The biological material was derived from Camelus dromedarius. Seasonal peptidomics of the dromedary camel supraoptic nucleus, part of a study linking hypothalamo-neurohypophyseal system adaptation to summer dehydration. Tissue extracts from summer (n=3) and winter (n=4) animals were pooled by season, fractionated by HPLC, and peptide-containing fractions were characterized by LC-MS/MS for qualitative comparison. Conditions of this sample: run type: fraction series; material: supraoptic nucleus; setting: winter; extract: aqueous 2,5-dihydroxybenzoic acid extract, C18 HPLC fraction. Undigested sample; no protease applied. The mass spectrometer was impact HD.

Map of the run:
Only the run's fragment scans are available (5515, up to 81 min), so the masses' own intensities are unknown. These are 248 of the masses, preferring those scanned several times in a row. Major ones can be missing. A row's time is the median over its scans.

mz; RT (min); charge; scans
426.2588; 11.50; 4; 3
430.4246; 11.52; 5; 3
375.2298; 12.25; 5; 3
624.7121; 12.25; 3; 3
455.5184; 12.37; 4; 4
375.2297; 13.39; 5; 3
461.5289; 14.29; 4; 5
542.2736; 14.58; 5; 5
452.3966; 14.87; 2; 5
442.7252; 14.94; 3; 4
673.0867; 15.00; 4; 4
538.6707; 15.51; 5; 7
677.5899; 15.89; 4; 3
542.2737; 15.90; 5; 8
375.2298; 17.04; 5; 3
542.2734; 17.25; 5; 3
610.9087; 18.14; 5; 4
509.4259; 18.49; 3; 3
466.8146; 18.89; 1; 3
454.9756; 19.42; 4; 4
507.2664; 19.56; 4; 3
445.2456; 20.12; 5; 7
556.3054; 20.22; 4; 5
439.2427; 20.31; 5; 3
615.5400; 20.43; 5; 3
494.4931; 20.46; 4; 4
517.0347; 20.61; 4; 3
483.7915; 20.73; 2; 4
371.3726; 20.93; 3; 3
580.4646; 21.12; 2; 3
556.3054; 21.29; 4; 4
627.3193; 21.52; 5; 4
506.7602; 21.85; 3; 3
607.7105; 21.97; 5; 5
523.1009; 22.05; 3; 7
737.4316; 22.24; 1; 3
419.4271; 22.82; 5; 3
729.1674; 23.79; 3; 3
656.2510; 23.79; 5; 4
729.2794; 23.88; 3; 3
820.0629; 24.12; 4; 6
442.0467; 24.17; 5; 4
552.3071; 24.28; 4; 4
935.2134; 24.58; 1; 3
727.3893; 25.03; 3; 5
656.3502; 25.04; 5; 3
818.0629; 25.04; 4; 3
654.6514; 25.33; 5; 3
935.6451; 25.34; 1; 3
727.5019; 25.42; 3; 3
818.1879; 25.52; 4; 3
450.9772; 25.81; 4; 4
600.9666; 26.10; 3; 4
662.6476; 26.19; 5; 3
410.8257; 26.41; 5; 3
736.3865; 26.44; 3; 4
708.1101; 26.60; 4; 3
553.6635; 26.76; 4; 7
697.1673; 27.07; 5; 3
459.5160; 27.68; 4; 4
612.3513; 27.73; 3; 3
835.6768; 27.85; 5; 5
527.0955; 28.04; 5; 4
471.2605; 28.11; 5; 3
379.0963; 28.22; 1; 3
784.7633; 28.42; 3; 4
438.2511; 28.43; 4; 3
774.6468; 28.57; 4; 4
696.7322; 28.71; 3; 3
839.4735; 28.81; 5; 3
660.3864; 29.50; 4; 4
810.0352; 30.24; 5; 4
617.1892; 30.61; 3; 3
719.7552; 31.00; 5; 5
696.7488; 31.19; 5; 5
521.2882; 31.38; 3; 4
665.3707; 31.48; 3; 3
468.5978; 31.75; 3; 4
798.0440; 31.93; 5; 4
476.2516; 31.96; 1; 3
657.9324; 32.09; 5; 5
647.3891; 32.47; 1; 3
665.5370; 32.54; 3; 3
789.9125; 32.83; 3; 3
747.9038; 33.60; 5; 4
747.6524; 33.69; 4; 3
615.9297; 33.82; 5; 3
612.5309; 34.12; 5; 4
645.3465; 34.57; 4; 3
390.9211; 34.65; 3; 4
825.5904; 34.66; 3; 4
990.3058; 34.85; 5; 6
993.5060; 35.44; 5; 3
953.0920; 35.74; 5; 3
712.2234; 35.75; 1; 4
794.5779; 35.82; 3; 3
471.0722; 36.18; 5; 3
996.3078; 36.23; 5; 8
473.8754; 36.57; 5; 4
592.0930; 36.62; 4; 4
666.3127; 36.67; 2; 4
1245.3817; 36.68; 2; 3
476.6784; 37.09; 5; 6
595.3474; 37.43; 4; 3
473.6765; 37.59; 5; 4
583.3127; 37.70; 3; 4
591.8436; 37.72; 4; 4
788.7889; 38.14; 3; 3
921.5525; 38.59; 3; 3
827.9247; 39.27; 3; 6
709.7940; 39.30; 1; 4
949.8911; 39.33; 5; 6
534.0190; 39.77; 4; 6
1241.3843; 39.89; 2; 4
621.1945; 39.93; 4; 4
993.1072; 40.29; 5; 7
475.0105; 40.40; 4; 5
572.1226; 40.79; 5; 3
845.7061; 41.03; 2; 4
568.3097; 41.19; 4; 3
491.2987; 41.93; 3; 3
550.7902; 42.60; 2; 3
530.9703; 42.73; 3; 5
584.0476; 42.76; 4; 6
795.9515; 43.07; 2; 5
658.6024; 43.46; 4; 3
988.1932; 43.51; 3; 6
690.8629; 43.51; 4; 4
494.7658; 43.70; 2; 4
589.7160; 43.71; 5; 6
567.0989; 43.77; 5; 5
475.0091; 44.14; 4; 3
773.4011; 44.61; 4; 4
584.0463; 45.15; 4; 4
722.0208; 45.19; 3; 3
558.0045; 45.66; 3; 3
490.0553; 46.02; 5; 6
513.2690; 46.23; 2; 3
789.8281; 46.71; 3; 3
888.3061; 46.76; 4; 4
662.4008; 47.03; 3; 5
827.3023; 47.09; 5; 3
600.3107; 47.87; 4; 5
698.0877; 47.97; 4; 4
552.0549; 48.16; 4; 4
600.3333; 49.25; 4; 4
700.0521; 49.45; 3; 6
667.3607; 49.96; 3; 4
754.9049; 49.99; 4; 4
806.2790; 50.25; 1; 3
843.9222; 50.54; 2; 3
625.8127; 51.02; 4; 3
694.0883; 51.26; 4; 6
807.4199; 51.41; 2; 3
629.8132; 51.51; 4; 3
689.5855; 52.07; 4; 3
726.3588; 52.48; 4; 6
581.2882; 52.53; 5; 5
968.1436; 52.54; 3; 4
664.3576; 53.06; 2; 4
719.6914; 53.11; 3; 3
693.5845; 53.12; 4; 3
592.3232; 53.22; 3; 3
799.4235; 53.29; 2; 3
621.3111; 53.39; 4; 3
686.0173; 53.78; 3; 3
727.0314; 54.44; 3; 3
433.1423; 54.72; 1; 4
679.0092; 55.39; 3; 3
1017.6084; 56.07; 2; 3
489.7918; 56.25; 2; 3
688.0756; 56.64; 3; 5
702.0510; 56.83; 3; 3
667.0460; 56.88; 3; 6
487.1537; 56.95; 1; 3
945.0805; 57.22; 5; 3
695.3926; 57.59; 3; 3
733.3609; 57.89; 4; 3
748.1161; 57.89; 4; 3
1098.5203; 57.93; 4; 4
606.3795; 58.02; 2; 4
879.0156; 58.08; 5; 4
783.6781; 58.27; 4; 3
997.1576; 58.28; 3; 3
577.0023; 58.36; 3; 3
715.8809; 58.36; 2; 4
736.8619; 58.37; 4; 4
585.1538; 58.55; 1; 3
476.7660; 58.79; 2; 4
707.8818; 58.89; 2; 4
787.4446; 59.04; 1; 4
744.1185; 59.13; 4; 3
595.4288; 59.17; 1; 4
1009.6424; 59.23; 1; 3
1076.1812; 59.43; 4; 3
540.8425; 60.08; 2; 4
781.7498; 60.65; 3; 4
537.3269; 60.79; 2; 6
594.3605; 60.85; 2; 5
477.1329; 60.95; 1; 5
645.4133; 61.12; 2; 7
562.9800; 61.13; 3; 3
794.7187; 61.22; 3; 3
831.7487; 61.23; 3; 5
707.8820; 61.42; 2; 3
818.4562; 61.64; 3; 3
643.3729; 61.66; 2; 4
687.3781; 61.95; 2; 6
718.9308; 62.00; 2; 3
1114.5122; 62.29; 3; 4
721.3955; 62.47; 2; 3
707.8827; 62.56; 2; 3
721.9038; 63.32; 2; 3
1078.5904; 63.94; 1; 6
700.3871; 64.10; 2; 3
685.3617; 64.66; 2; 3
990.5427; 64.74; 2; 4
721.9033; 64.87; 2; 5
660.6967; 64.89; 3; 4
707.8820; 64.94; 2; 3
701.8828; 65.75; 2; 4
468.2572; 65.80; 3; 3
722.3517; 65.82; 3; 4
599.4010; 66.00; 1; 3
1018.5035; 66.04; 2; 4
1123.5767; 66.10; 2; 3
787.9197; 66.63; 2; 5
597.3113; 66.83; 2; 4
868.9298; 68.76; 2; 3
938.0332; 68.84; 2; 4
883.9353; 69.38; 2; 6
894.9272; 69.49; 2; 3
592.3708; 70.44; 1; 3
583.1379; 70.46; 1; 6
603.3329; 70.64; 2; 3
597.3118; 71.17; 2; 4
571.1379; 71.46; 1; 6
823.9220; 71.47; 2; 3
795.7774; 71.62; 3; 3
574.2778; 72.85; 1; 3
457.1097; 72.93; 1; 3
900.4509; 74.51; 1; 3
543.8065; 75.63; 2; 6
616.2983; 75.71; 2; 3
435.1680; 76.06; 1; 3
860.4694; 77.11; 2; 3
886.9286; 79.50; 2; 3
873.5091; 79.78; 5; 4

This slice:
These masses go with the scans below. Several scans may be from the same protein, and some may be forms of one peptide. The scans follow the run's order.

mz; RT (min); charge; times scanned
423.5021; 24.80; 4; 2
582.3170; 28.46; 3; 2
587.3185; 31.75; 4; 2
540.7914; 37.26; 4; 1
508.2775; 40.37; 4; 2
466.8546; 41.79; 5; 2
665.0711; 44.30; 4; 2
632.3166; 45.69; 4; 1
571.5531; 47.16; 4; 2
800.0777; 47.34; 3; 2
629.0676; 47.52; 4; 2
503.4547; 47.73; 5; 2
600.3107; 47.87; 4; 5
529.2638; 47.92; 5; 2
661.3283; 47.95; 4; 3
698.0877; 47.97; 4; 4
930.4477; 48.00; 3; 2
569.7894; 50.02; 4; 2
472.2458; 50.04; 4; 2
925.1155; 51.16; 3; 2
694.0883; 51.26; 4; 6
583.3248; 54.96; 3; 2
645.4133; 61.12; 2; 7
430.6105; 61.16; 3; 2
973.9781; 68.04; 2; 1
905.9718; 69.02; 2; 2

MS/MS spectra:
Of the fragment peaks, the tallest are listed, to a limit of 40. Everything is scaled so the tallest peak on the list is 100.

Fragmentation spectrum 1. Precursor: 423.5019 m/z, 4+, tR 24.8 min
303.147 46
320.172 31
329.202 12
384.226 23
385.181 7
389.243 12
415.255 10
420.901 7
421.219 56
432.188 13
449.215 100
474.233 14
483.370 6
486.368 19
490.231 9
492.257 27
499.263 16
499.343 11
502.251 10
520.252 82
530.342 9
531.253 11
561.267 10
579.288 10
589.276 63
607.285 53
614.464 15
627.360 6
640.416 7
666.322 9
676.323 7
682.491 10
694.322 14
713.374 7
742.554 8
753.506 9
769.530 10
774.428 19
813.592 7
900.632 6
Ranked matches: {"YREASSPSAKKKLLL": 0.99}
Protein: Collagen alpha-1 chain (Cadr_000001262, A0A5N4EI95)
Explained peaks: 449.215 -> b3+, 520.252 -> b4+, 589.276 -> b5-H2O+, 421.219 -> a3+, 607.285 -> b5+, 303.147 -> b2-NH3+, 320.172 -> b2+, 492.257 -> a4+, 384.226 -> internal-PSAK, 486.368 -> y4+, 614.464 -> y5+, 694.322 -> b6+, 432.188 -> b3-NH3+, 499.343 -> y9++, 579.288 -> a5+, 666.322 -> a6+, 742.554 -> y6+, 813.592 -> y7+, 640.416 -> internal-PSAKKK, 483.370 -> internal-KKLL, 900.632 -> y8+

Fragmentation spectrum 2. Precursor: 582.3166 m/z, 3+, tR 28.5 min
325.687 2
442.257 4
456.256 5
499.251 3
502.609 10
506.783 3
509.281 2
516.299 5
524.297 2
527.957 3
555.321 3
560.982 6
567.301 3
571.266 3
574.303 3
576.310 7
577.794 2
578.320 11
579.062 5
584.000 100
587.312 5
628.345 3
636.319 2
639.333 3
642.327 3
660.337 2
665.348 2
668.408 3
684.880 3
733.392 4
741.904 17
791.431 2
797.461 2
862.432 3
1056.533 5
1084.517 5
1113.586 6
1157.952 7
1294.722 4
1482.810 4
Ranked matches: {"YVNKVEELKKKYGM(ox)": 0.90}
Protein: Acyl-CoA-binding protein (Cadr_000006694, A0A5N4E7I5)
Explained peaks: 741.904 -> y12++, 576.310 -> prec-H2O+++, 560.982 -> prec-CH4SO+++, 587.312 -> b5-NH3+, 1482.810 -> y12+, 442.257 -> y7++, 733.392 -> b6+, 862.432 -> b7+, 506.783 -> y8++, 642.327 -> y5+, 684.880 -> y11++, 791.431 -> y13++

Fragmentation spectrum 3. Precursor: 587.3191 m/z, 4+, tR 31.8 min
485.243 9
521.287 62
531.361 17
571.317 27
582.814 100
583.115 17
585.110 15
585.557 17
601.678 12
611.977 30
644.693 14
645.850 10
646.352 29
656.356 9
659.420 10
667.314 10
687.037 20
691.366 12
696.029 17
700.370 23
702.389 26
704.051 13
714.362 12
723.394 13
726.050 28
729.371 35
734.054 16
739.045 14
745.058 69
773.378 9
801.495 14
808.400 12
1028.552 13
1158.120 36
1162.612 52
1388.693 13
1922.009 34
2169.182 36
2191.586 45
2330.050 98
Ranked matches: {"LGDEETVRKAM(ox)EAVAAQGKAKK": 0.90}
Protein: Phosphoglycerate mutase (Cadr_000009383, A0A5N4DKB4)
Explained peaks: 582.814 -> prec-H2O++++, 745.058 -> y21+++, 726.050 -> y20+++, 571.317 -> prec-CH4SO++++, 531.361 -> y5+, 734.054 -> b21+++, 644.693 -> y18+++, 801.495 -> y8+, 601.678 -> y17+++, 659.420 -> y6+, 773.378 -> b14++

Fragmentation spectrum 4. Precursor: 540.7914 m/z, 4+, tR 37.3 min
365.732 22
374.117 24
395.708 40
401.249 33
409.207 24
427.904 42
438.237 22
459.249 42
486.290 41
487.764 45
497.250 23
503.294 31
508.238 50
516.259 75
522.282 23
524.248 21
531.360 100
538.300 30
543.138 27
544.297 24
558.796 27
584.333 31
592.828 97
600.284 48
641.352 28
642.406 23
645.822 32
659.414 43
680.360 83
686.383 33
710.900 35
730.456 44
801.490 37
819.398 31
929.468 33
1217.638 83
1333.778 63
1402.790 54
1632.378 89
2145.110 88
Relative to scan 3, the neutral mass is about 186.11 Da lighter. The peaks in common include scan 3's y5+, y6+ and y8+.
Ranked matches: {"DEETVRKAMEAVAAQGKAKK": 0.90}
Protein: Phosphoglycerate mutase (Cadr_000009383, A0A5N4DKB4)
Explained peaks: 531.360 -> y5+, 730.456 -> y7+, 659.414 -> y6+, 801.490 -> y8+, 401.249 -> y8++, 929.468 -> b8+, 374.117 -> b3+, 365.732 -> y7++

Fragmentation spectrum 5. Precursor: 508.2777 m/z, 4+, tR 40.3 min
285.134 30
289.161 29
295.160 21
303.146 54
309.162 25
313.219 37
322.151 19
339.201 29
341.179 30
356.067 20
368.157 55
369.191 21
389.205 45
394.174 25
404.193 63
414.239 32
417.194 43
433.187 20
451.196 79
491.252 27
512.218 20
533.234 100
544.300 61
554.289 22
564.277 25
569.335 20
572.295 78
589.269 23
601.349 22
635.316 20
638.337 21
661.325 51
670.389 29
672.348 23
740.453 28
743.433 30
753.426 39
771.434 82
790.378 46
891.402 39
Ranked matches: {"AKLKGDGTIAAITEKETHF": 0.90}
Protein: Sodium-and chloride-dependent GABA transporter 3 (Cadr_000020681, A0A5N4D029)
Explained peaks: 533.234 -> y4+, 771.434 -> b8+, 404.193 -> y3+, 368.157 -> internal-ETH, 303.146 -> y2+, 661.325 -> y5+, 790.378 -> y6+, 753.426 -> b8-H2O+, 313.219 -> b3+, 414.239 -> b13+++, 285.134 -> y2-H2O+, 670.389 -> b7+, 672.348 -> y12-NH3++

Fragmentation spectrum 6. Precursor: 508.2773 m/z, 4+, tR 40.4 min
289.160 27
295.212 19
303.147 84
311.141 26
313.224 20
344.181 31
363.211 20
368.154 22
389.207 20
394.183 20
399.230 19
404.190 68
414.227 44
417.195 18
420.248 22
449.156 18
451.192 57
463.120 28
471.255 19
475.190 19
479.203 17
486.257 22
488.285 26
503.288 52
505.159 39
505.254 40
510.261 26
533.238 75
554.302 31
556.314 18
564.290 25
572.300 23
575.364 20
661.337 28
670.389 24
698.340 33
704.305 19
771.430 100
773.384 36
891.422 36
The same precursor as scan 5 and at about the same time. Shared peaks include that scan's b3+, b7+, b8+, y2+, y3+, y4+ and y5+.
Ranked matches: {"AKLKGDGTIAAITEKETHF": 0.90}
Protein: Sodium-and chloride-dependent GABA transporter 3 (Cadr_000020681, A0A5N4D029)
Explained peaks: 771.430 -> b8+, 303.147 -> y2+, 533.238 -> y4+, 404.190 -> y3+, 891.422 -> y7+, 344.181 -> internal-ITE, 661.337 -> y5+, 670.389 -> b7+, 368.154 -> internal-ETH, 313.224 -> b3+, 295.212 -> b3-H2O+

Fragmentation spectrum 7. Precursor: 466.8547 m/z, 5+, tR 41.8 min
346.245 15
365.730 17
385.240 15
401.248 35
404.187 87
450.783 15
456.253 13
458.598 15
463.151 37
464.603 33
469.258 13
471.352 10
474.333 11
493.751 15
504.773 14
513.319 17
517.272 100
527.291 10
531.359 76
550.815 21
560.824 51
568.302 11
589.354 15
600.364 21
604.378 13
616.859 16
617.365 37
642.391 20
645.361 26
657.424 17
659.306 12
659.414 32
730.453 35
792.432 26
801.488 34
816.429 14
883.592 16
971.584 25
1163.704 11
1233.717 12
Compared with scan 3, the neutral mass is about 16.01 Da lighter. Shared peaks include that scan's y5+, y6+ and y8+.
Ranked matches: {"LGDEETVRKAMEAVAAQGKAKK": 0.90}
Protein: Phosphoglycerate mutase (Cadr_000009383, A0A5N4DKB4)
Explained peaks: 531.359 -> y5+, 401.248 -> y8++, 730.453 -> y7+, 801.488 -> y8+, 659.414 -> y6+, 971.584 -> y10+, 550.815 -> y11++, 642.391 -> y6-NH3+, 365.730 -> y7++, 450.783 -> y9++, 346.245 -> y3+, 474.333 -> y4+

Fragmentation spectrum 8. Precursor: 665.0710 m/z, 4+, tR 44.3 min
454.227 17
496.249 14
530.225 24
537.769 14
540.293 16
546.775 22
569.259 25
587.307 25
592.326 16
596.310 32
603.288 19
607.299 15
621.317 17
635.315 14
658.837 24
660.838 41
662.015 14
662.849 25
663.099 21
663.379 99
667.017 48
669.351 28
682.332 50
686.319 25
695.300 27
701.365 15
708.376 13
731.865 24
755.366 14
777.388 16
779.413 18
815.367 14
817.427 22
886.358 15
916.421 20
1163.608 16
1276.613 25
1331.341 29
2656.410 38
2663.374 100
Ranked matches: {"IYSHYKQATVGDVNTERPGM(ox)LDF": 0.85, "IYSHYKQATVGDVNTERP(ox)GMLDF": 0.05}
Too few site-determining ions to place the modification firmly.
Protein: Acyl-CoA-binding protein (Cadr_000006694, A0A5N4E7I5)
Explained peaks (best match): 682.332 -> b12++, 596.310 -> b10++, 695.300 -> y6+, 1276.613 -> y11-H2O+, 587.307 -> b10-H2O++, 530.225 -> internal-PGM(ox)LD, 731.865 -> b13++, 546.775 -> b9++, 537.769 -> b9-H2O++, 496.249 -> b8++, 755.366 -> b20+++

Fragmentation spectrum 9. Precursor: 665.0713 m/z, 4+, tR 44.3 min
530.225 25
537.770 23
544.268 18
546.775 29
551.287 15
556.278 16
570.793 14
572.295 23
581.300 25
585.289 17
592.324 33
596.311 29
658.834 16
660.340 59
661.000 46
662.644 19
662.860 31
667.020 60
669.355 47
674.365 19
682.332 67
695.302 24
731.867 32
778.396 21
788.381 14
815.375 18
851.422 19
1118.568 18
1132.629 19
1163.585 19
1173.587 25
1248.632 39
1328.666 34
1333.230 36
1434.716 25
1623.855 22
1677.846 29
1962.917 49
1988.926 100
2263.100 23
Same precursor as scan 8 and at about the same time. The peaks in common include that scan's b9++, b10++, b12++, b13++ and y6+.
Ranked matches: {"IYSHYKQATVGDVNTERPGM(ox)LDF": 0.85, "IYSHYKQATVGDVNTERP(ox)GMLDF": 0.05}
Too few site-determining ions to place the modification firmly.
Protein: Acyl-CoA-binding protein (Cadr_000006694, A0A5N4E7I5)
Explained peaks (best match): 682.332 -> b12++, 1248.632 -> b11+, 731.867 -> b13++, 546.775 -> b9++, 596.311 -> b10++, 1173.587 -> b10-H2O+, 530.225 -> internal-PGM(ox)LD, 695.302 -> y6+, 537.770 -> b9-H2O++

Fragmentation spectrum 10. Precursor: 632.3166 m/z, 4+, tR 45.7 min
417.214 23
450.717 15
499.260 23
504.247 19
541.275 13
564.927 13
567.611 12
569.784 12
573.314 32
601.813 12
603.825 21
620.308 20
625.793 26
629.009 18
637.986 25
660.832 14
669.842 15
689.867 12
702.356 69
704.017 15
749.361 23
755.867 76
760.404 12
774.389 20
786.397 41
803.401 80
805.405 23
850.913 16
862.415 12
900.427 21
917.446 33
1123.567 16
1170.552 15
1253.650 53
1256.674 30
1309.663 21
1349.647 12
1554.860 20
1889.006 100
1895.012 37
Ranked matches: {"FIYSHYKQATVGDVNTERPGML": 0.90}
Protein: Acyl-CoA-binding protein (Cadr_000006694, A0A5N4E7I5)
Explained peaks: 803.401 -> y7+, 755.867 -> b13++, 702.356 -> y6+, 917.446 -> y8+, 573.314 -> y5+, 805.405 -> b14++, 417.214 -> y4+, 900.427 -> y8-NH3+, 620.308 -> b10++, 504.247 -> b13+++, 669.842 -> b11++, 704.017 -> b18+++, 1170.552 -> y11-H2O+, 450.717 -> y8-NH3++, 660.832 -> b11-H2O++, 569.784 -> b9++, 862.415 -> b15++

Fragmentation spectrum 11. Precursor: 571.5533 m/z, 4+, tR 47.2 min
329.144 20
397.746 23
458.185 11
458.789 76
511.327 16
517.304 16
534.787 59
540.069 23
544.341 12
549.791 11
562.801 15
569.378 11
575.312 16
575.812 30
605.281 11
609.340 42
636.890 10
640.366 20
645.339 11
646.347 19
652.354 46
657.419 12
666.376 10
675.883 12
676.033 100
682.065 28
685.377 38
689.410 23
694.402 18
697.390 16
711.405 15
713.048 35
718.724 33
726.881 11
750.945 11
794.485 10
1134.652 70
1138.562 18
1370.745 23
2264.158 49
Ranked matches: {"(ac)-SQAEFEKAAEEVKHLKTKPA": 0.99}
Protein: Acyl-CoA-binding protein (Cadr_000006694, A0A5N4E7I5)
Explained peaks: 676.033 -> y18+++, 652.354 -> y17+++, 609.340 -> y16+++, 718.724 -> y19+++, 397.746 -> y7++, 640.366 -> y11++, 329.144 -> b3+, 511.327 -> y9++, 517.304 -> y14+++, 711.405 -> y13++, 675.883 -> y12++, 657.419 -> y6+, 544.341 -> y5+, 458.185 -> b4+, 794.485 -> y7+

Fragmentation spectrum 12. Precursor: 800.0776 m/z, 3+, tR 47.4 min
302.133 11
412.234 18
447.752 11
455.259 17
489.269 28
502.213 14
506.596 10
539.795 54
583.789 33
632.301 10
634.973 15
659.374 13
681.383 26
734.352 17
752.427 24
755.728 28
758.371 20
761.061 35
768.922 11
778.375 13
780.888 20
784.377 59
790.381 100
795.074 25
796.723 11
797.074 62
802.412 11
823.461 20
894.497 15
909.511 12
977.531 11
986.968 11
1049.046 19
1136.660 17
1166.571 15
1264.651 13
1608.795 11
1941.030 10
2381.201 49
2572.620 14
Against scan 11, the neutral mass is about 115.03 Da heavier. Shifted by that mass, divided by the ion's charge: scan 11's y5+ to 659.374 (y6+ here), y7+ to 909.511 (y8+ here), y7++ to 455.259 (y8++ here), y13++ to 768.922 (y14++ here).
Ranked matches: {"(ac)-SQAEFEKAAEEVKHLKTKPAD": 0.90}
Protein: Acyl-CoA-binding protein (Cadr_000006694, A0A5N4E7I5)
Explained peaks: 1049.046 -> b18++, 455.259 -> y8++, 659.374 -> y6+, 909.511 -> y8+, 302.133 -> y3+, 768.922 -> y14++, 1941.030 -> y17+

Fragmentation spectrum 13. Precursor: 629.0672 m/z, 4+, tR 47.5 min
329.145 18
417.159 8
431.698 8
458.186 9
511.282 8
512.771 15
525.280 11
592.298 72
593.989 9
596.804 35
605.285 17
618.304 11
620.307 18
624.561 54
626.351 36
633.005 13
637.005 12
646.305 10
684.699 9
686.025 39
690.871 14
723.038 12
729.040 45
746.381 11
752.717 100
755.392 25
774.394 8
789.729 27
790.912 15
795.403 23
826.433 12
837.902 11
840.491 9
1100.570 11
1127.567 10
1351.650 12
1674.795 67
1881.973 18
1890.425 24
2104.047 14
Compared with scan 12, this peptide measures about 115.03 Da heavier. Shifted by that mass, divided by the ion's charge: that scan's y3+ to 417.159 (y4+ here), y6+ to 774.394 (y7+ here), y8++ to 512.771 (y9++ here), y14++ to 826.433 (y15++ here).
Ranked matches: {"(ac)-SQAEFEKAAEEVKHLKTKPADD": 0.99}
Protein: Acyl-CoA-binding protein (Cadr_000006694, A0A5N4E7I5)
Explained peaks: 752.717 -> y20+++, 624.561 -> prec-H2O++++, 729.040 -> y19+++, 686.025 -> y18+++, 626.351 -> y11++, 596.804 -> y21++++, 755.392 -> y13++, 795.403 -> y21+++, 329.145 -> b3+, 512.771 -> y9++, 790.912 -> y14++, 690.871 -> y12++, 826.433 -> y15++, 637.005 -> y17+++, 746.381 -> y13-H2O++, 646.305 -> y6+, 458.186 -> b4+, 593.989 -> y16+++, 417.159 -> y4+, 774.394 -> y7+, 431.698 -> b7++

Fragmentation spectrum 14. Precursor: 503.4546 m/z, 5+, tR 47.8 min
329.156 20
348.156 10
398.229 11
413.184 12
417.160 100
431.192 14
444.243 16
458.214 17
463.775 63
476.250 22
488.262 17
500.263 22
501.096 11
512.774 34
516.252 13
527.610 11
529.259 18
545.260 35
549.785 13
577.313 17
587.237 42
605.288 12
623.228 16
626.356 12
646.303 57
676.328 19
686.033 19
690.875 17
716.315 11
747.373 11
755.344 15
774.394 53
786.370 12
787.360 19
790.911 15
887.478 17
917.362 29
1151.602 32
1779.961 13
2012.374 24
Same neutral mass as scan 13, at another charge and at about the same time. Shared peaks include that scan's y4+, y6+, y7+, y9++, y11++, y12++, y14++ and y18+++.
Ranked matches: {"(ac)-SQAEFEKAAEEVKHLKTKPADD": 0.98}
Protein: Acyl-CoA-binding protein (Cadr_000006694, A0A5N4E7I5)
Explained peaks: 417.160 -> y4+, 646.303 -> y6+, 774.394 -> y7+, 587.237 -> b5-H2O+, 545.260 -> y5+, 512.774 -> y9++, 476.250 -> internal-FEKA, 686.033 -> y18+++, 458.214 -> b8-H2O++, 887.478 -> y8+, 690.875 -> y12++, 444.243 -> y8++, 790.911 -> y14++, 1779.961 -> y16+, 626.356 -> y11++, 527.610 -> y14+++, 348.156 -> internal-AEF

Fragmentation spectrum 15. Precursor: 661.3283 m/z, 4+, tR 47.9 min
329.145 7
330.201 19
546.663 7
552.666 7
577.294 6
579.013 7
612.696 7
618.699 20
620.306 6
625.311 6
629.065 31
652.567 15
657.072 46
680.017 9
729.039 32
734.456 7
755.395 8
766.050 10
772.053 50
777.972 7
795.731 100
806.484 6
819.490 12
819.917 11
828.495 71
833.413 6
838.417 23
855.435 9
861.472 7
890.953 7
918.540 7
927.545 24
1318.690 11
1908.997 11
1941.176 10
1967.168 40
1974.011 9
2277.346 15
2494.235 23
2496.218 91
Compared with scan 13, this peptide measures about 129.04 Da heavier. The peaks in common include that scan's b3+. Shifted by that mass, divided by the ion's charge: scan 13's y9++ to 577.294 (y10++ here), y12++ to 755.395 (y13++ here), y13++ to 819.917 (y14++ here), y14++ to 855.435 (y15++ here), y15++ to 890.953 (y16++ here).
Ranked matches: {"(ac)-SQAEFEKAAEEVKHLKTKPADDE": 0.99}
Protein: Acyl-CoA-binding protein (Cadr_000006694, A0A5N4E7I5)
Explained peaks: 795.731 -> y21+++, 2496.218 -> y22-NH3+, 772.053 -> y20+++, 657.072 -> prec-NH3++++, 729.039 -> y19+++, 629.065 -> y22++++, 838.417 -> y22+++, 819.917 -> y14++, 1908.997 -> y17+, 855.435 -> y15++, 680.017 -> y18+++, 755.395 -> y13++, 329.145 -> b3+, 890.953 -> y16++, 577.294 -> y10++

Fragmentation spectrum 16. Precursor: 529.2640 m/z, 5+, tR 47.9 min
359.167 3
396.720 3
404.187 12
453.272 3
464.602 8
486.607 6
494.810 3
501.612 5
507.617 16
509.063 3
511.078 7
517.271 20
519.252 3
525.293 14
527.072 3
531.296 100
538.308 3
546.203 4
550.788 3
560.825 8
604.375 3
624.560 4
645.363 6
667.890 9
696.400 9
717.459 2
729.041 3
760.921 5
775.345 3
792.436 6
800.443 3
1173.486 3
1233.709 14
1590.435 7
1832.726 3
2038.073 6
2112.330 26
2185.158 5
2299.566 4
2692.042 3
Relative to scan 13, this peptide measures about 129.04 Da heavier. Shifted by that mass, divided by the ion's charge: that scan's y4+ to 546.203 (y5+ here), y6+ to 775.345 (y7+ here), y18+++ to 729.041 (y19+++ here).
Ranked matches: {"(ac)-SQAEFEKAAEEVKHLKTKPADDE": 0.55}
Protein: Acyl-CoA-binding protein (Cadr_000006694, A0A5N4E7I5), if the peptide is right
Explained peaks: 2038.073 -> y18+, 546.203 -> y5+, 729.041 -> y19+++, 775.345 -> y7+

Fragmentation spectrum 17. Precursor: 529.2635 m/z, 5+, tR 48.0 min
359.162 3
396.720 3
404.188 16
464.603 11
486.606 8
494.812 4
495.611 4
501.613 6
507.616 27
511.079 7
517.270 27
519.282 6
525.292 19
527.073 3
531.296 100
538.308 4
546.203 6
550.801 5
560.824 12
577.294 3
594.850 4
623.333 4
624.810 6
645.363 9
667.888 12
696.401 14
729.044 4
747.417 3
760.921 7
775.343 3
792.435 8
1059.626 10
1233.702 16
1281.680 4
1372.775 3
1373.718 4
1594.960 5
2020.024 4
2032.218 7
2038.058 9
Compared with scan 13, the neutral mass is about 129.04 Da heavier. Shifted by that mass, divided by the ion's charge: that scan's y4+ to 546.203 (y5+ here), y6+ to 775.343 (y7+ here), y9++ to 577.294 (y10++ here), y18+++ to 729.044 (y19+++ here).
Ranked matches: {"(ac)-SQAEFEKAAEEVKHLKTKPADDE": 0.90}
Protein: Acyl-CoA-binding protein (Cadr_000006694, A0A5N4E7I5)
Explained peaks: 2038.058 -> y18+, 546.203 -> y5+, 729.044 -> y19+++, 623.333 -> b16+++, 2020.024 -> y18-H2O+, 1281.680 -> y11+, 577.294 -> y10++, 775.343 -> y7+

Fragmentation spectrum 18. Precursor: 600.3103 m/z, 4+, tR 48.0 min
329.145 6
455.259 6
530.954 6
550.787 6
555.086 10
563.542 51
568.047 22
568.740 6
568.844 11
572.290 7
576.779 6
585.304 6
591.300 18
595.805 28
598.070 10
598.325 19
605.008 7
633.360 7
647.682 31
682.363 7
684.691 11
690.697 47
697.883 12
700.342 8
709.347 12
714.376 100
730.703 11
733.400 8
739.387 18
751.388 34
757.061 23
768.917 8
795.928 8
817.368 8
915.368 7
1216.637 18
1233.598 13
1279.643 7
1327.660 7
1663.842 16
Against scan 14, this peptide measures about 115.02 Da lighter. Shifted by that mass, divided by the ion's charge: scan 14's y9++ to 455.259 (y8++ here), y11++ to 568.844 (y10++ here), y12++ to 633.360 (y11++ here), y14++ to 733.400 (y13++ here), y18+++ to 647.682 (y17+++ here).
Ranked matches: {"(ac)-SQAEFEKAAEEVKHLKTKPAD": 0.99}
Protein: Acyl-CoA-binding protein (Cadr_000006694, A0A5N4E7I5)
Explained peaks: 714.376 -> y19+++, 690.697 -> y18+++, 647.682 -> y17+++, 595.805 -> prec-H2O++++, 757.061 -> y20+++, 568.047 -> y20++++, 697.883 -> y12++, 568.844 -> y10++, 733.400 -> y13++, 768.917 -> y14++, 633.360 -> y11++, 455.259 -> y8++, 329.145 -> b3+

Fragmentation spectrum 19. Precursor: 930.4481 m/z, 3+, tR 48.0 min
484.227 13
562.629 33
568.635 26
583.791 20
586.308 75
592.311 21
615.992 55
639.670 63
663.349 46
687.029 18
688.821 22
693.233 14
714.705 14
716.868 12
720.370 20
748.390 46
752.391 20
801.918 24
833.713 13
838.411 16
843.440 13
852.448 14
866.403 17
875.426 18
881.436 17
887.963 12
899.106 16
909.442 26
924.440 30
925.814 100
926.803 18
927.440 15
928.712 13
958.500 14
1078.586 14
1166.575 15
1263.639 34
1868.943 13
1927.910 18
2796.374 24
Ranked matches: {"(ac)-SQAEFEKAAEEVKHLKTKPADDEM(ox)": 0.60}
Protein: Acyl-CoA-binding protein (Cadr_000006694, A0A5N4E7I5), if the peptide is right
Explained peaks: 924.440 -> prec-H2O+++, 1927.910 -> y17+, 1166.575 -> y20++, 693.233 -> y6+

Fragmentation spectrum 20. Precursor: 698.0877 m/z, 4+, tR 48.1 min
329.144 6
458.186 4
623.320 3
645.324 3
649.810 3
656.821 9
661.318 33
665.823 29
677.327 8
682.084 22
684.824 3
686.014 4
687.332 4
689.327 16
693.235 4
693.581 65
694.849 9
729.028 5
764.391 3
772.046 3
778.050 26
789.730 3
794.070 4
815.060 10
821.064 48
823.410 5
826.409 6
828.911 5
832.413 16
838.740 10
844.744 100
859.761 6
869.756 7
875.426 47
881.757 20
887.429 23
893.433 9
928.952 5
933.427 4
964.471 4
Relative to scan 15, this peptide measures about 147.04 Da heavier. The peaks in common include scan 15's b3+. Moved by the same mass, divided by the ion's charge: scan 15's y13++ to 828.911 (y14++ here), y14++ to 893.433 (y15++ here), y15++ to 928.952 (y16++ here), y16++ to 964.471 (y17++ here), y18+++ to 729.028 (y19+++ here).
Ranked matches: {"(ac)-SQAEFEKAAEEVKHLKTKPADDEM(ox)": 0.98}
Protein: Acyl-CoA-binding protein (Cadr_000006694, A0A5N4E7I5)
Explained peaks: 844.744 -> y22+++, 693.581 -> prec-H2O++++, 821.064 -> y21+++, 875.426 -> b23+++, 665.823 -> y23++++, 778.050 -> y20+++, 887.429 -> y23+++, 682.084 -> prec-CH4SO++++, 832.413 -> b22+++, 893.433 -> y15++, 329.144 -> b3+, 828.911 -> y14++, 928.952 -> y16++, 729.028 -> y19+++, 964.471 -> y17++, 686.014 -> y18+++, 693.235 -> y6+, 458.186 -> b4+, 794.070 -> b21+++, 933.427 -> b8+, 764.391 -> y13++, 623.320 -> b16+++

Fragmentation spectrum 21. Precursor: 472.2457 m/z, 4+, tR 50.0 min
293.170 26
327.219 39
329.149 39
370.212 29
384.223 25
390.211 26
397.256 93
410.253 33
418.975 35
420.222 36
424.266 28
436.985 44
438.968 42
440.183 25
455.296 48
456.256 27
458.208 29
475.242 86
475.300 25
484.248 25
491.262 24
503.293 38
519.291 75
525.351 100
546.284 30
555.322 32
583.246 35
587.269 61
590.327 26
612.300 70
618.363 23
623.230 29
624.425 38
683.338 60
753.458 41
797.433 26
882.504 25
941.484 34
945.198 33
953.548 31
Ranked matches: {"(ac)-SQAEFEKAAEEVKHLK": 0.90}
Protein: Acyl-CoA-binding protein (Cadr_000006694, A0A5N4E7I5)
Explained peaks: 525.351 -> y4+, 397.256 -> y3+, 753.458 -> y6+, 329.149 -> b3+, 624.425 -> y5+, 953.548 -> y8+, 458.208 -> b8-H2O++, 390.211 -> y13++++, 882.504 -> y7+, 440.183 -> b4-H2O+

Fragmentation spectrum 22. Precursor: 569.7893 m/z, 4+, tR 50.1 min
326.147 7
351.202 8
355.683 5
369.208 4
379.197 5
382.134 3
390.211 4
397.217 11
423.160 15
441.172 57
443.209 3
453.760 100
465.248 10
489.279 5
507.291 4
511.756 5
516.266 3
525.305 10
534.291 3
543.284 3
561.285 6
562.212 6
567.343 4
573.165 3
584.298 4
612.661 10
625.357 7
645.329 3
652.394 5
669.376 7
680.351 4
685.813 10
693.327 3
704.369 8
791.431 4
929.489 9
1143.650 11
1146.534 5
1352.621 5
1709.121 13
Ranked matches: {"SHTDIRVPDFSDYRRAEVL": 0.60}
Protein: Cytochrome b-c1 complex subunit Rieske, mitochondrial (Cadr_000011449, A0A5N4DV04), if the peptide is right
Explained peaks: 453.760 -> y7++, 441.172 -> b4+, 423.160 -> b4-H2O+, 685.813 -> b12++, 612.661 -> y15+++, 326.147 -> b3+, 562.212 -> internal-PDFSD, 355.683 -> b6++, 1352.621 -> b12-H2O+, 693.327 -> b6-NH3+

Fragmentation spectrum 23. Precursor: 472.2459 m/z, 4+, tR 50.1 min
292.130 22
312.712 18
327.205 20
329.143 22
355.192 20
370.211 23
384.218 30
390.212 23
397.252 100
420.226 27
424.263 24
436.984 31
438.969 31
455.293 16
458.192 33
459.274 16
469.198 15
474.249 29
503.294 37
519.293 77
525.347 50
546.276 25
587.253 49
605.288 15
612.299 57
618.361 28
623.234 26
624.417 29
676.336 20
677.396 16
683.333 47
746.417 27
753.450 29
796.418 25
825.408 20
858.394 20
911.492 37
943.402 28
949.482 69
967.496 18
Same precursor as scan 21 and at about the same time. The peaks in common include that scan's b3+, y3+, y4+, y5+, y6+ and y13++++.
Ranked matches: {"(ac)-SQAEFEKAAEEVKHLK": 0.90}
Protein: Acyl-CoA-binding protein (Cadr_000006694, A0A5N4E7I5)
Explained peaks: 397.252 -> y3+, 525.347 -> y4+, 587.253 -> b5-H2O+, 458.192 -> b4+, 624.417 -> y5+, 753.450 -> y6+, 390.212 -> y13++++, 329.143 -> b3+, 312.712 -> y5++

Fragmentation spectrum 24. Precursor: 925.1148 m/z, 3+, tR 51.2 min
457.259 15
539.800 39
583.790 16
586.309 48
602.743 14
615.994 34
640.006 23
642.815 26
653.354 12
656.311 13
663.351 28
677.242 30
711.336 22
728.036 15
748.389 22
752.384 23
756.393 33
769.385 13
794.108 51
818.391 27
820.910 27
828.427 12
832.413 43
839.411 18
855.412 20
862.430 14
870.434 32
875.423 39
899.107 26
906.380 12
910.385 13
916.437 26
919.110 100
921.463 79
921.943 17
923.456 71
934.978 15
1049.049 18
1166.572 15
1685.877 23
Against scan 20, this peptide measures about 16.00 Da lighter. Moved by the same mass, divided by the ion's charge: scan 20's y6+ to 677.242, y13++ to 756.393, y14++ to 820.910, y22+++ to 839.411.
Ranked matches: {"(ac)-SQAEFEKAAEEVKHLKTKPADDEM": 0.75, "SQAEFEK(ac)AAEEVKHLKTKPADDEM": 0.15}
Too few site-determining ions to place the modification firmly.
Protein: Acyl-CoA-binding protein (Cadr_000006694, A0A5N4E7I5)
Explained peaks (best match): 919.110 -> prec-H2O+++, 756.393 -> y13++, 870.434 -> b15++, 677.242 -> y6+, 820.910 -> y14++, 642.815 -> y11++, 839.411 -> y22+++, 1049.049 -> b18++, 906.380 -> y8+

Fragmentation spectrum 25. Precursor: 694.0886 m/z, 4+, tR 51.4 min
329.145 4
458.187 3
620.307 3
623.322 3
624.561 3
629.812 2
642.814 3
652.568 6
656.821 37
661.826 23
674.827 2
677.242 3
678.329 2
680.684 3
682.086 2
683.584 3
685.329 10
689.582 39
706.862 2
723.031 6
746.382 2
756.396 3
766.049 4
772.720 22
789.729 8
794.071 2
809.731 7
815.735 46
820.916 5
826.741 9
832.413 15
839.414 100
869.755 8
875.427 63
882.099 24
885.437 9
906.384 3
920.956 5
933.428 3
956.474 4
Relative to scan 20, this peptide measures about 16.00 Da lighter. The peaks in common include that scan's b3+, b4+, b8+, b16+++, b21+++, b22+++ and b23+++. Moved by the same mass, divided by the ion's charge: that scan's y6+ to 677.242, y13++ to 756.396, y14++ to 820.916, y15++ to 885.437, y16++ to 920.956.
Ranked matches: {"(ac)-SQAEFEKAAEEVKHLKTKPADDEM": 0.99}
Protein: Acyl-CoA-binding protein (Cadr_000006694, A0A5N4E7I5)
Explained peaks: 839.414 -> y22+++, 875.427 -> b23+++, 815.735 -> y21+++, 689.582 -> prec-H2O++++, 882.099 -> y23+++, 661.826 -> y23++++, 772.720 -> y20+++, 832.413 -> b22+++, 885.437 -> y15++, 920.956 -> y16++, 820.916 -> y14++, 329.145 -> b3+, 956.474 -> y17++, 680.684 -> y18+++, 933.428 -> b8+, 458.187 -> b4+, 756.396 -> y13++, 677.242 -> y6+, 642.814 -> y11++, 623.322 -> b16+++, 906.384 -> y8+, 629.812 -> y22++++, 794.071 -> b21+++, 706.862 -> y12++

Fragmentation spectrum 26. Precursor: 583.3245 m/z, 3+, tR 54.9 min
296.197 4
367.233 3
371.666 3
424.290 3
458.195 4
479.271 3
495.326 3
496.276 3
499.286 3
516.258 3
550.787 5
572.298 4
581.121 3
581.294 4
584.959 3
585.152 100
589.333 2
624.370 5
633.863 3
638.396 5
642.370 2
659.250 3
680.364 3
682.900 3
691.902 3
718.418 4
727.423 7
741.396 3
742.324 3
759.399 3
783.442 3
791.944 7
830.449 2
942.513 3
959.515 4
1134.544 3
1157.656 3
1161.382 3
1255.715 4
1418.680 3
Ranked matches: {"EAGLKPYSLKPVVAEF": 0.90}
Protein: Serotransferrin (Cadr_000000127, A0A5N4EKQ6)
Explained peaks: 727.423 -> b14++, 791.944 -> b15++, 718.418 -> b14-H2O++, 959.515 -> b9+, 691.902 -> b13++, 682.900 -> b13-H2O++, 741.396 -> b7-H2O+, 499.286 -> b5+, 633.863 -> b12-NH3++, 759.399 -> b7+, 642.370 -> b12++

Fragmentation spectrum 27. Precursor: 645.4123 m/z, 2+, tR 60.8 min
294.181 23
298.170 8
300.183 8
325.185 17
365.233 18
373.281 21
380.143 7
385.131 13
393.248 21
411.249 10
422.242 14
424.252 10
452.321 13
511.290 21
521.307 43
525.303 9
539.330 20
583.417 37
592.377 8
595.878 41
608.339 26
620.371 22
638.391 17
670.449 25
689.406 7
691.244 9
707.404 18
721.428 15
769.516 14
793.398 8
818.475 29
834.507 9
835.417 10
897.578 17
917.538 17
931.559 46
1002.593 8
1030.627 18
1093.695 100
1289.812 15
Ranked matches: {"VPPVQVSPLIKL": 0.99}
Protein: ATP synthase F(0) complex subunit e, mitochondrial (Cadr_000002413, A0A5N4EFB2)
Explained peaks: 1093.695 -> y10+, 521.307 -> b5+, 595.878 -> y11++, 583.417 -> y5+, 608.339 -> internal-PPVQVS, 670.449 -> y6+, 294.181 -> b3+, 620.371 -> b6+, 393.248 -> b4+, 373.281 -> y3+, 511.290 -> internal-PVQVS, 1030.627 -> b10+, 707.404 -> b7+, 917.538 -> b9+, 325.185 -> internal-PVQ, 897.578 -> y8+, 1289.812 -> prec+, 422.242 -> internal-PPVQ, 769.516 -> y7+, 452.321 -> internal-PLIK, 424.252 -> internal-PVQV, 592.377 -> a6+

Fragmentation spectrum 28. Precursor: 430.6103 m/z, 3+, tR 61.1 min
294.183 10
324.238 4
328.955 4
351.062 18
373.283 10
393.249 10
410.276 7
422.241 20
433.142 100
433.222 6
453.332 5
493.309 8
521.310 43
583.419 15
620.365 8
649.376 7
The same neutral mass as scan 27, at another charge and at about the same time. Shared peaks include scan 27's b3+, b4+, b5+, y3+ and y5+.
Ranked matches: {"VPPVQVSPLIKL": 0.99}
Protein: ATP synthase F(0) complex subunit e, mitochondrial (Cadr_000002413, A0A5N4EFB2)
Explained peaks: 521.310 -> b5+, 422.241 -> internal-PPVQ, 583.419 -> y5+, 294.183 -> b3+, 393.249 -> b4+, 373.283 -> y3+

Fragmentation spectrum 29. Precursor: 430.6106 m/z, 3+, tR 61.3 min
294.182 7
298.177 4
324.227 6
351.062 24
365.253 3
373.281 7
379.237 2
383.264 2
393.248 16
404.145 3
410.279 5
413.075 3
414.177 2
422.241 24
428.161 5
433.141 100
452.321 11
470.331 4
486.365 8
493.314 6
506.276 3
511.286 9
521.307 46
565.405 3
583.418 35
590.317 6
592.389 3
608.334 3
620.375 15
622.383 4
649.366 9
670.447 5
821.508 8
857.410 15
Same neutral mass as scan 27, at another charge. Shared peaks include that scan's b3+, b4+, b5+, b6+, y3+, y5+ and y6+.
Ranked matches: {"VPPVQVSPLIKL": 0.99}
Protein: ATP synthase F(0) complex subunit e, mitochondrial (Cadr_000002413, A0A5N4EFB2)
Explained peaks: 521.307 -> b5+, 583.418 -> y5+, 422.241 -> internal-PPVQ, 393.248 -> b4+, 620.375 -> b6+, 452.321 -> internal-PLIK, 511.286 -> internal-PVQVS, 486.365 -> y4+, 373.281 -> y3+, 294.182 -> b3+, 493.314 -> a5+, 324.227 -> internal-PLI, 670.447 -> y6+, 298.177 -> internal-SPL, 365.253 -> a4+

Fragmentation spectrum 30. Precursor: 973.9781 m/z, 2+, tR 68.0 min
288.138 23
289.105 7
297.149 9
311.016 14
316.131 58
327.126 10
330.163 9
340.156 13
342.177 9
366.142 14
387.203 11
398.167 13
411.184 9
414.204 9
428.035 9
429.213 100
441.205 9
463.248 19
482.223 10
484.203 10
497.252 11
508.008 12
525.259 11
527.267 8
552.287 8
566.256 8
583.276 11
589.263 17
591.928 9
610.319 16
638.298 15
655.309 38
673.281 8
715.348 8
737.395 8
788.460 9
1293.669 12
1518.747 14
Ranked matches: {"WELPEPQESLQKAASSF": 0.90}
Protein: Serotransferrin (Cadr_000000127, A0A5N4EKQ6)
Explained peaks: 429.213 -> b3+, 316.131 -> b2+, 655.309 -> b5+, 288.138 -> a2+, 610.319 -> y6+, 1518.747 -> y14+, 340.156 -> y3+, 525.259 -> y10-H2O++, 484.203 -> internal-EPQE, 482.223 -> y5+, 411.184 -> y4+

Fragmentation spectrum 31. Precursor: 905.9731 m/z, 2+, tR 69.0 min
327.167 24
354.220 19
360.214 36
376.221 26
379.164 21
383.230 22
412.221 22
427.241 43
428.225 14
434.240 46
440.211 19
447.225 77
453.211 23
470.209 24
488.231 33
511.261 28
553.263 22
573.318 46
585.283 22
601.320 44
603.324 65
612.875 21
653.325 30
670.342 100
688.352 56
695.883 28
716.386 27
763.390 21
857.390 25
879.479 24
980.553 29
Ranked matches: {"PTTTSLSPFYLRPPSF": 0.90}
Protein: Alpha-crystallin B chain (Cadr_000028992, A0A5N4C7R6)
Explained peaks: 670.342 -> b7-H2O+, 447.225 -> y4+, 603.324 -> y5+, 688.352 -> b7+, 601.320 -> b6+, 488.231 -> b5+, 879.479 -> y7+

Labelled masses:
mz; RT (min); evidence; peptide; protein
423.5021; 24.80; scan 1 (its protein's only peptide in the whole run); YREASSPSAKKKLLL; Collagen alpha-1 chain (A0A5N4EI95) (rests on one peptide)
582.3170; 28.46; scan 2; YVNKVEELKKKYGM(ox); Acyl-CoA-binding protein (A0A5N4E7I5)
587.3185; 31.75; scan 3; LGDEETVRKAM(ox)EAVAAQGKAKK; Phosphoglycerate mutase (A0A5N4DKB4)
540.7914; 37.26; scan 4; DEETVRKAMEAVAAQGKAKK; Phosphoglycerate mutase (A0A5N4DKB4)
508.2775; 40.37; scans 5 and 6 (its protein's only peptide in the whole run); AKLKGDGTIAAITEKETHF; Sodium-and chloride-dependent GABA transporter 3 (A0A5N4D029) (rests on one peptide)
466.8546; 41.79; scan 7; LGDEETVRKAMEAVAAQGKAKK; Phosphoglycerate mutase (A0A5N4DKB4)
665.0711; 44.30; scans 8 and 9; IYSHYKQATVGDVNTERPGM(ox)LDF (site uncertain); Acyl-CoA-binding protein (A0A5N4E7I5)
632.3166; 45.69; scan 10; FIYSHYKQATVGDVNTERPGML; Acyl-CoA-binding protein (A0A5N4E7I5)
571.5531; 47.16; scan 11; (ac)-SQAEFEKAAEEVKHLKTKPA; Acyl-CoA-binding protein (A0A5N4E7I5)
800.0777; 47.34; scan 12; (ac)-SQAEFEKAAEEVKHLKTKPAD; Acyl-CoA-binding protein (A0A5N4E7I5)
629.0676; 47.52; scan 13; (ac)-SQAEFEKAAEEVKHLKTKPADD; Acyl-CoA-binding protein (A0A5N4E7I5)
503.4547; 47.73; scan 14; (ac)-SQAEFEKAAEEVKHLKTKPADD; Acyl-CoA-binding protein (A0A5N4E7I5)
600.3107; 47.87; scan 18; (ac)-SQAEFEKAAEEVKHLKTKPAD; Acyl-CoA-binding protein (A0A5N4E7I5)
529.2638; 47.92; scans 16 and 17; (ac)-SQAEFEKAAEEVKHLKTKPADDE; Acyl-CoA-binding protein (A0A5N4E7I5)
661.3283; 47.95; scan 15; (ac)-SQAEFEKAAEEVKHLKTKPADDE; Acyl-CoA-binding protein (A0A5N4E7I5)
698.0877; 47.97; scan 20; (ac)-SQAEFEKAAEEVKHLKTKPADDEM(ox); Acyl-CoA-binding protein (A0A5N4E7I5)
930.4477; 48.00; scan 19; (ac)-SQAEFEKAAEEVKHLKTKPADDEM(ox) (uncertain); Acyl-CoA-binding protein (A0A5N4E7I5), if the peptide is right
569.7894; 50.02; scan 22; SHTDIRVPDFSDYRRAEVL (uncertain); Cytochrome b-c1 complex subunit Rieske, mitochondrial (A0A5N4DV04), if the peptide is right
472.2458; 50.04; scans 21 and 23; (ac)-SQAEFEKAAEEVKHLK; Acyl-CoA-binding protein (A0A5N4E7I5)
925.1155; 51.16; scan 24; (ac)-SQAEFEKAAEEVKHLKTKPADDEM (site uncertain); Acyl-CoA-binding protein (A0A5N4E7I5)
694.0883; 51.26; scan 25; (ac)-SQAEFEKAAEEVKHLKTKPADDEM; Acyl-CoA-binding protein (A0A5N4E7I5)
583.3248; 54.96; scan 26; EAGLKPYSLKPVVAEF; Serotransferrin (A0A5N4EKQ6)
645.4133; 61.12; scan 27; VPPVQVSPLIKL; ATP synthase F(0) complex subunit e, mitochondrial (A0A5N4EFB2)
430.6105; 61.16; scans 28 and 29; VPPVQVSPLIKL; ATP synthase F(0) complex subunit e, mitochondrial (A0A5N4EFB2)
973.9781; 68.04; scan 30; WELPEPQESLQKAASSF; Serotransferrin (A0A5N4EKQ6)
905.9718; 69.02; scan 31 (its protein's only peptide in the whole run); PTTTSLSPFYLRPPSF; Alpha-crystallin B chain (A0A5N4C7R6) (rests on one peptide)

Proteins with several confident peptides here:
- Scans 2, 8, 9, 10, 11, 12, 13, 14, 15, 17, 18, 20, 21, 23, 24 and 25: 9 peptides of Acyl-CoA-binding protein (Cadr_000006694, A0A5N4E7I5). These scans cover residues 2-25, 27-50 and 74-87 of its 87 residues. Scans 16 and 19 may belong here too.
- Scans 3, 4 and 7: 2 peptides of Phosphoglycerate mutase (Cadr_000009383, A0A5N4DKB4). These scans cover residues 233-254 of its 254 residues.
- Scans 26 and 30: 2 peptides of Serotransferrin (Cadr_000000127, A0A5N4EKQ6). These scans cover residues 87-102 and 155-171 of its 708 residues.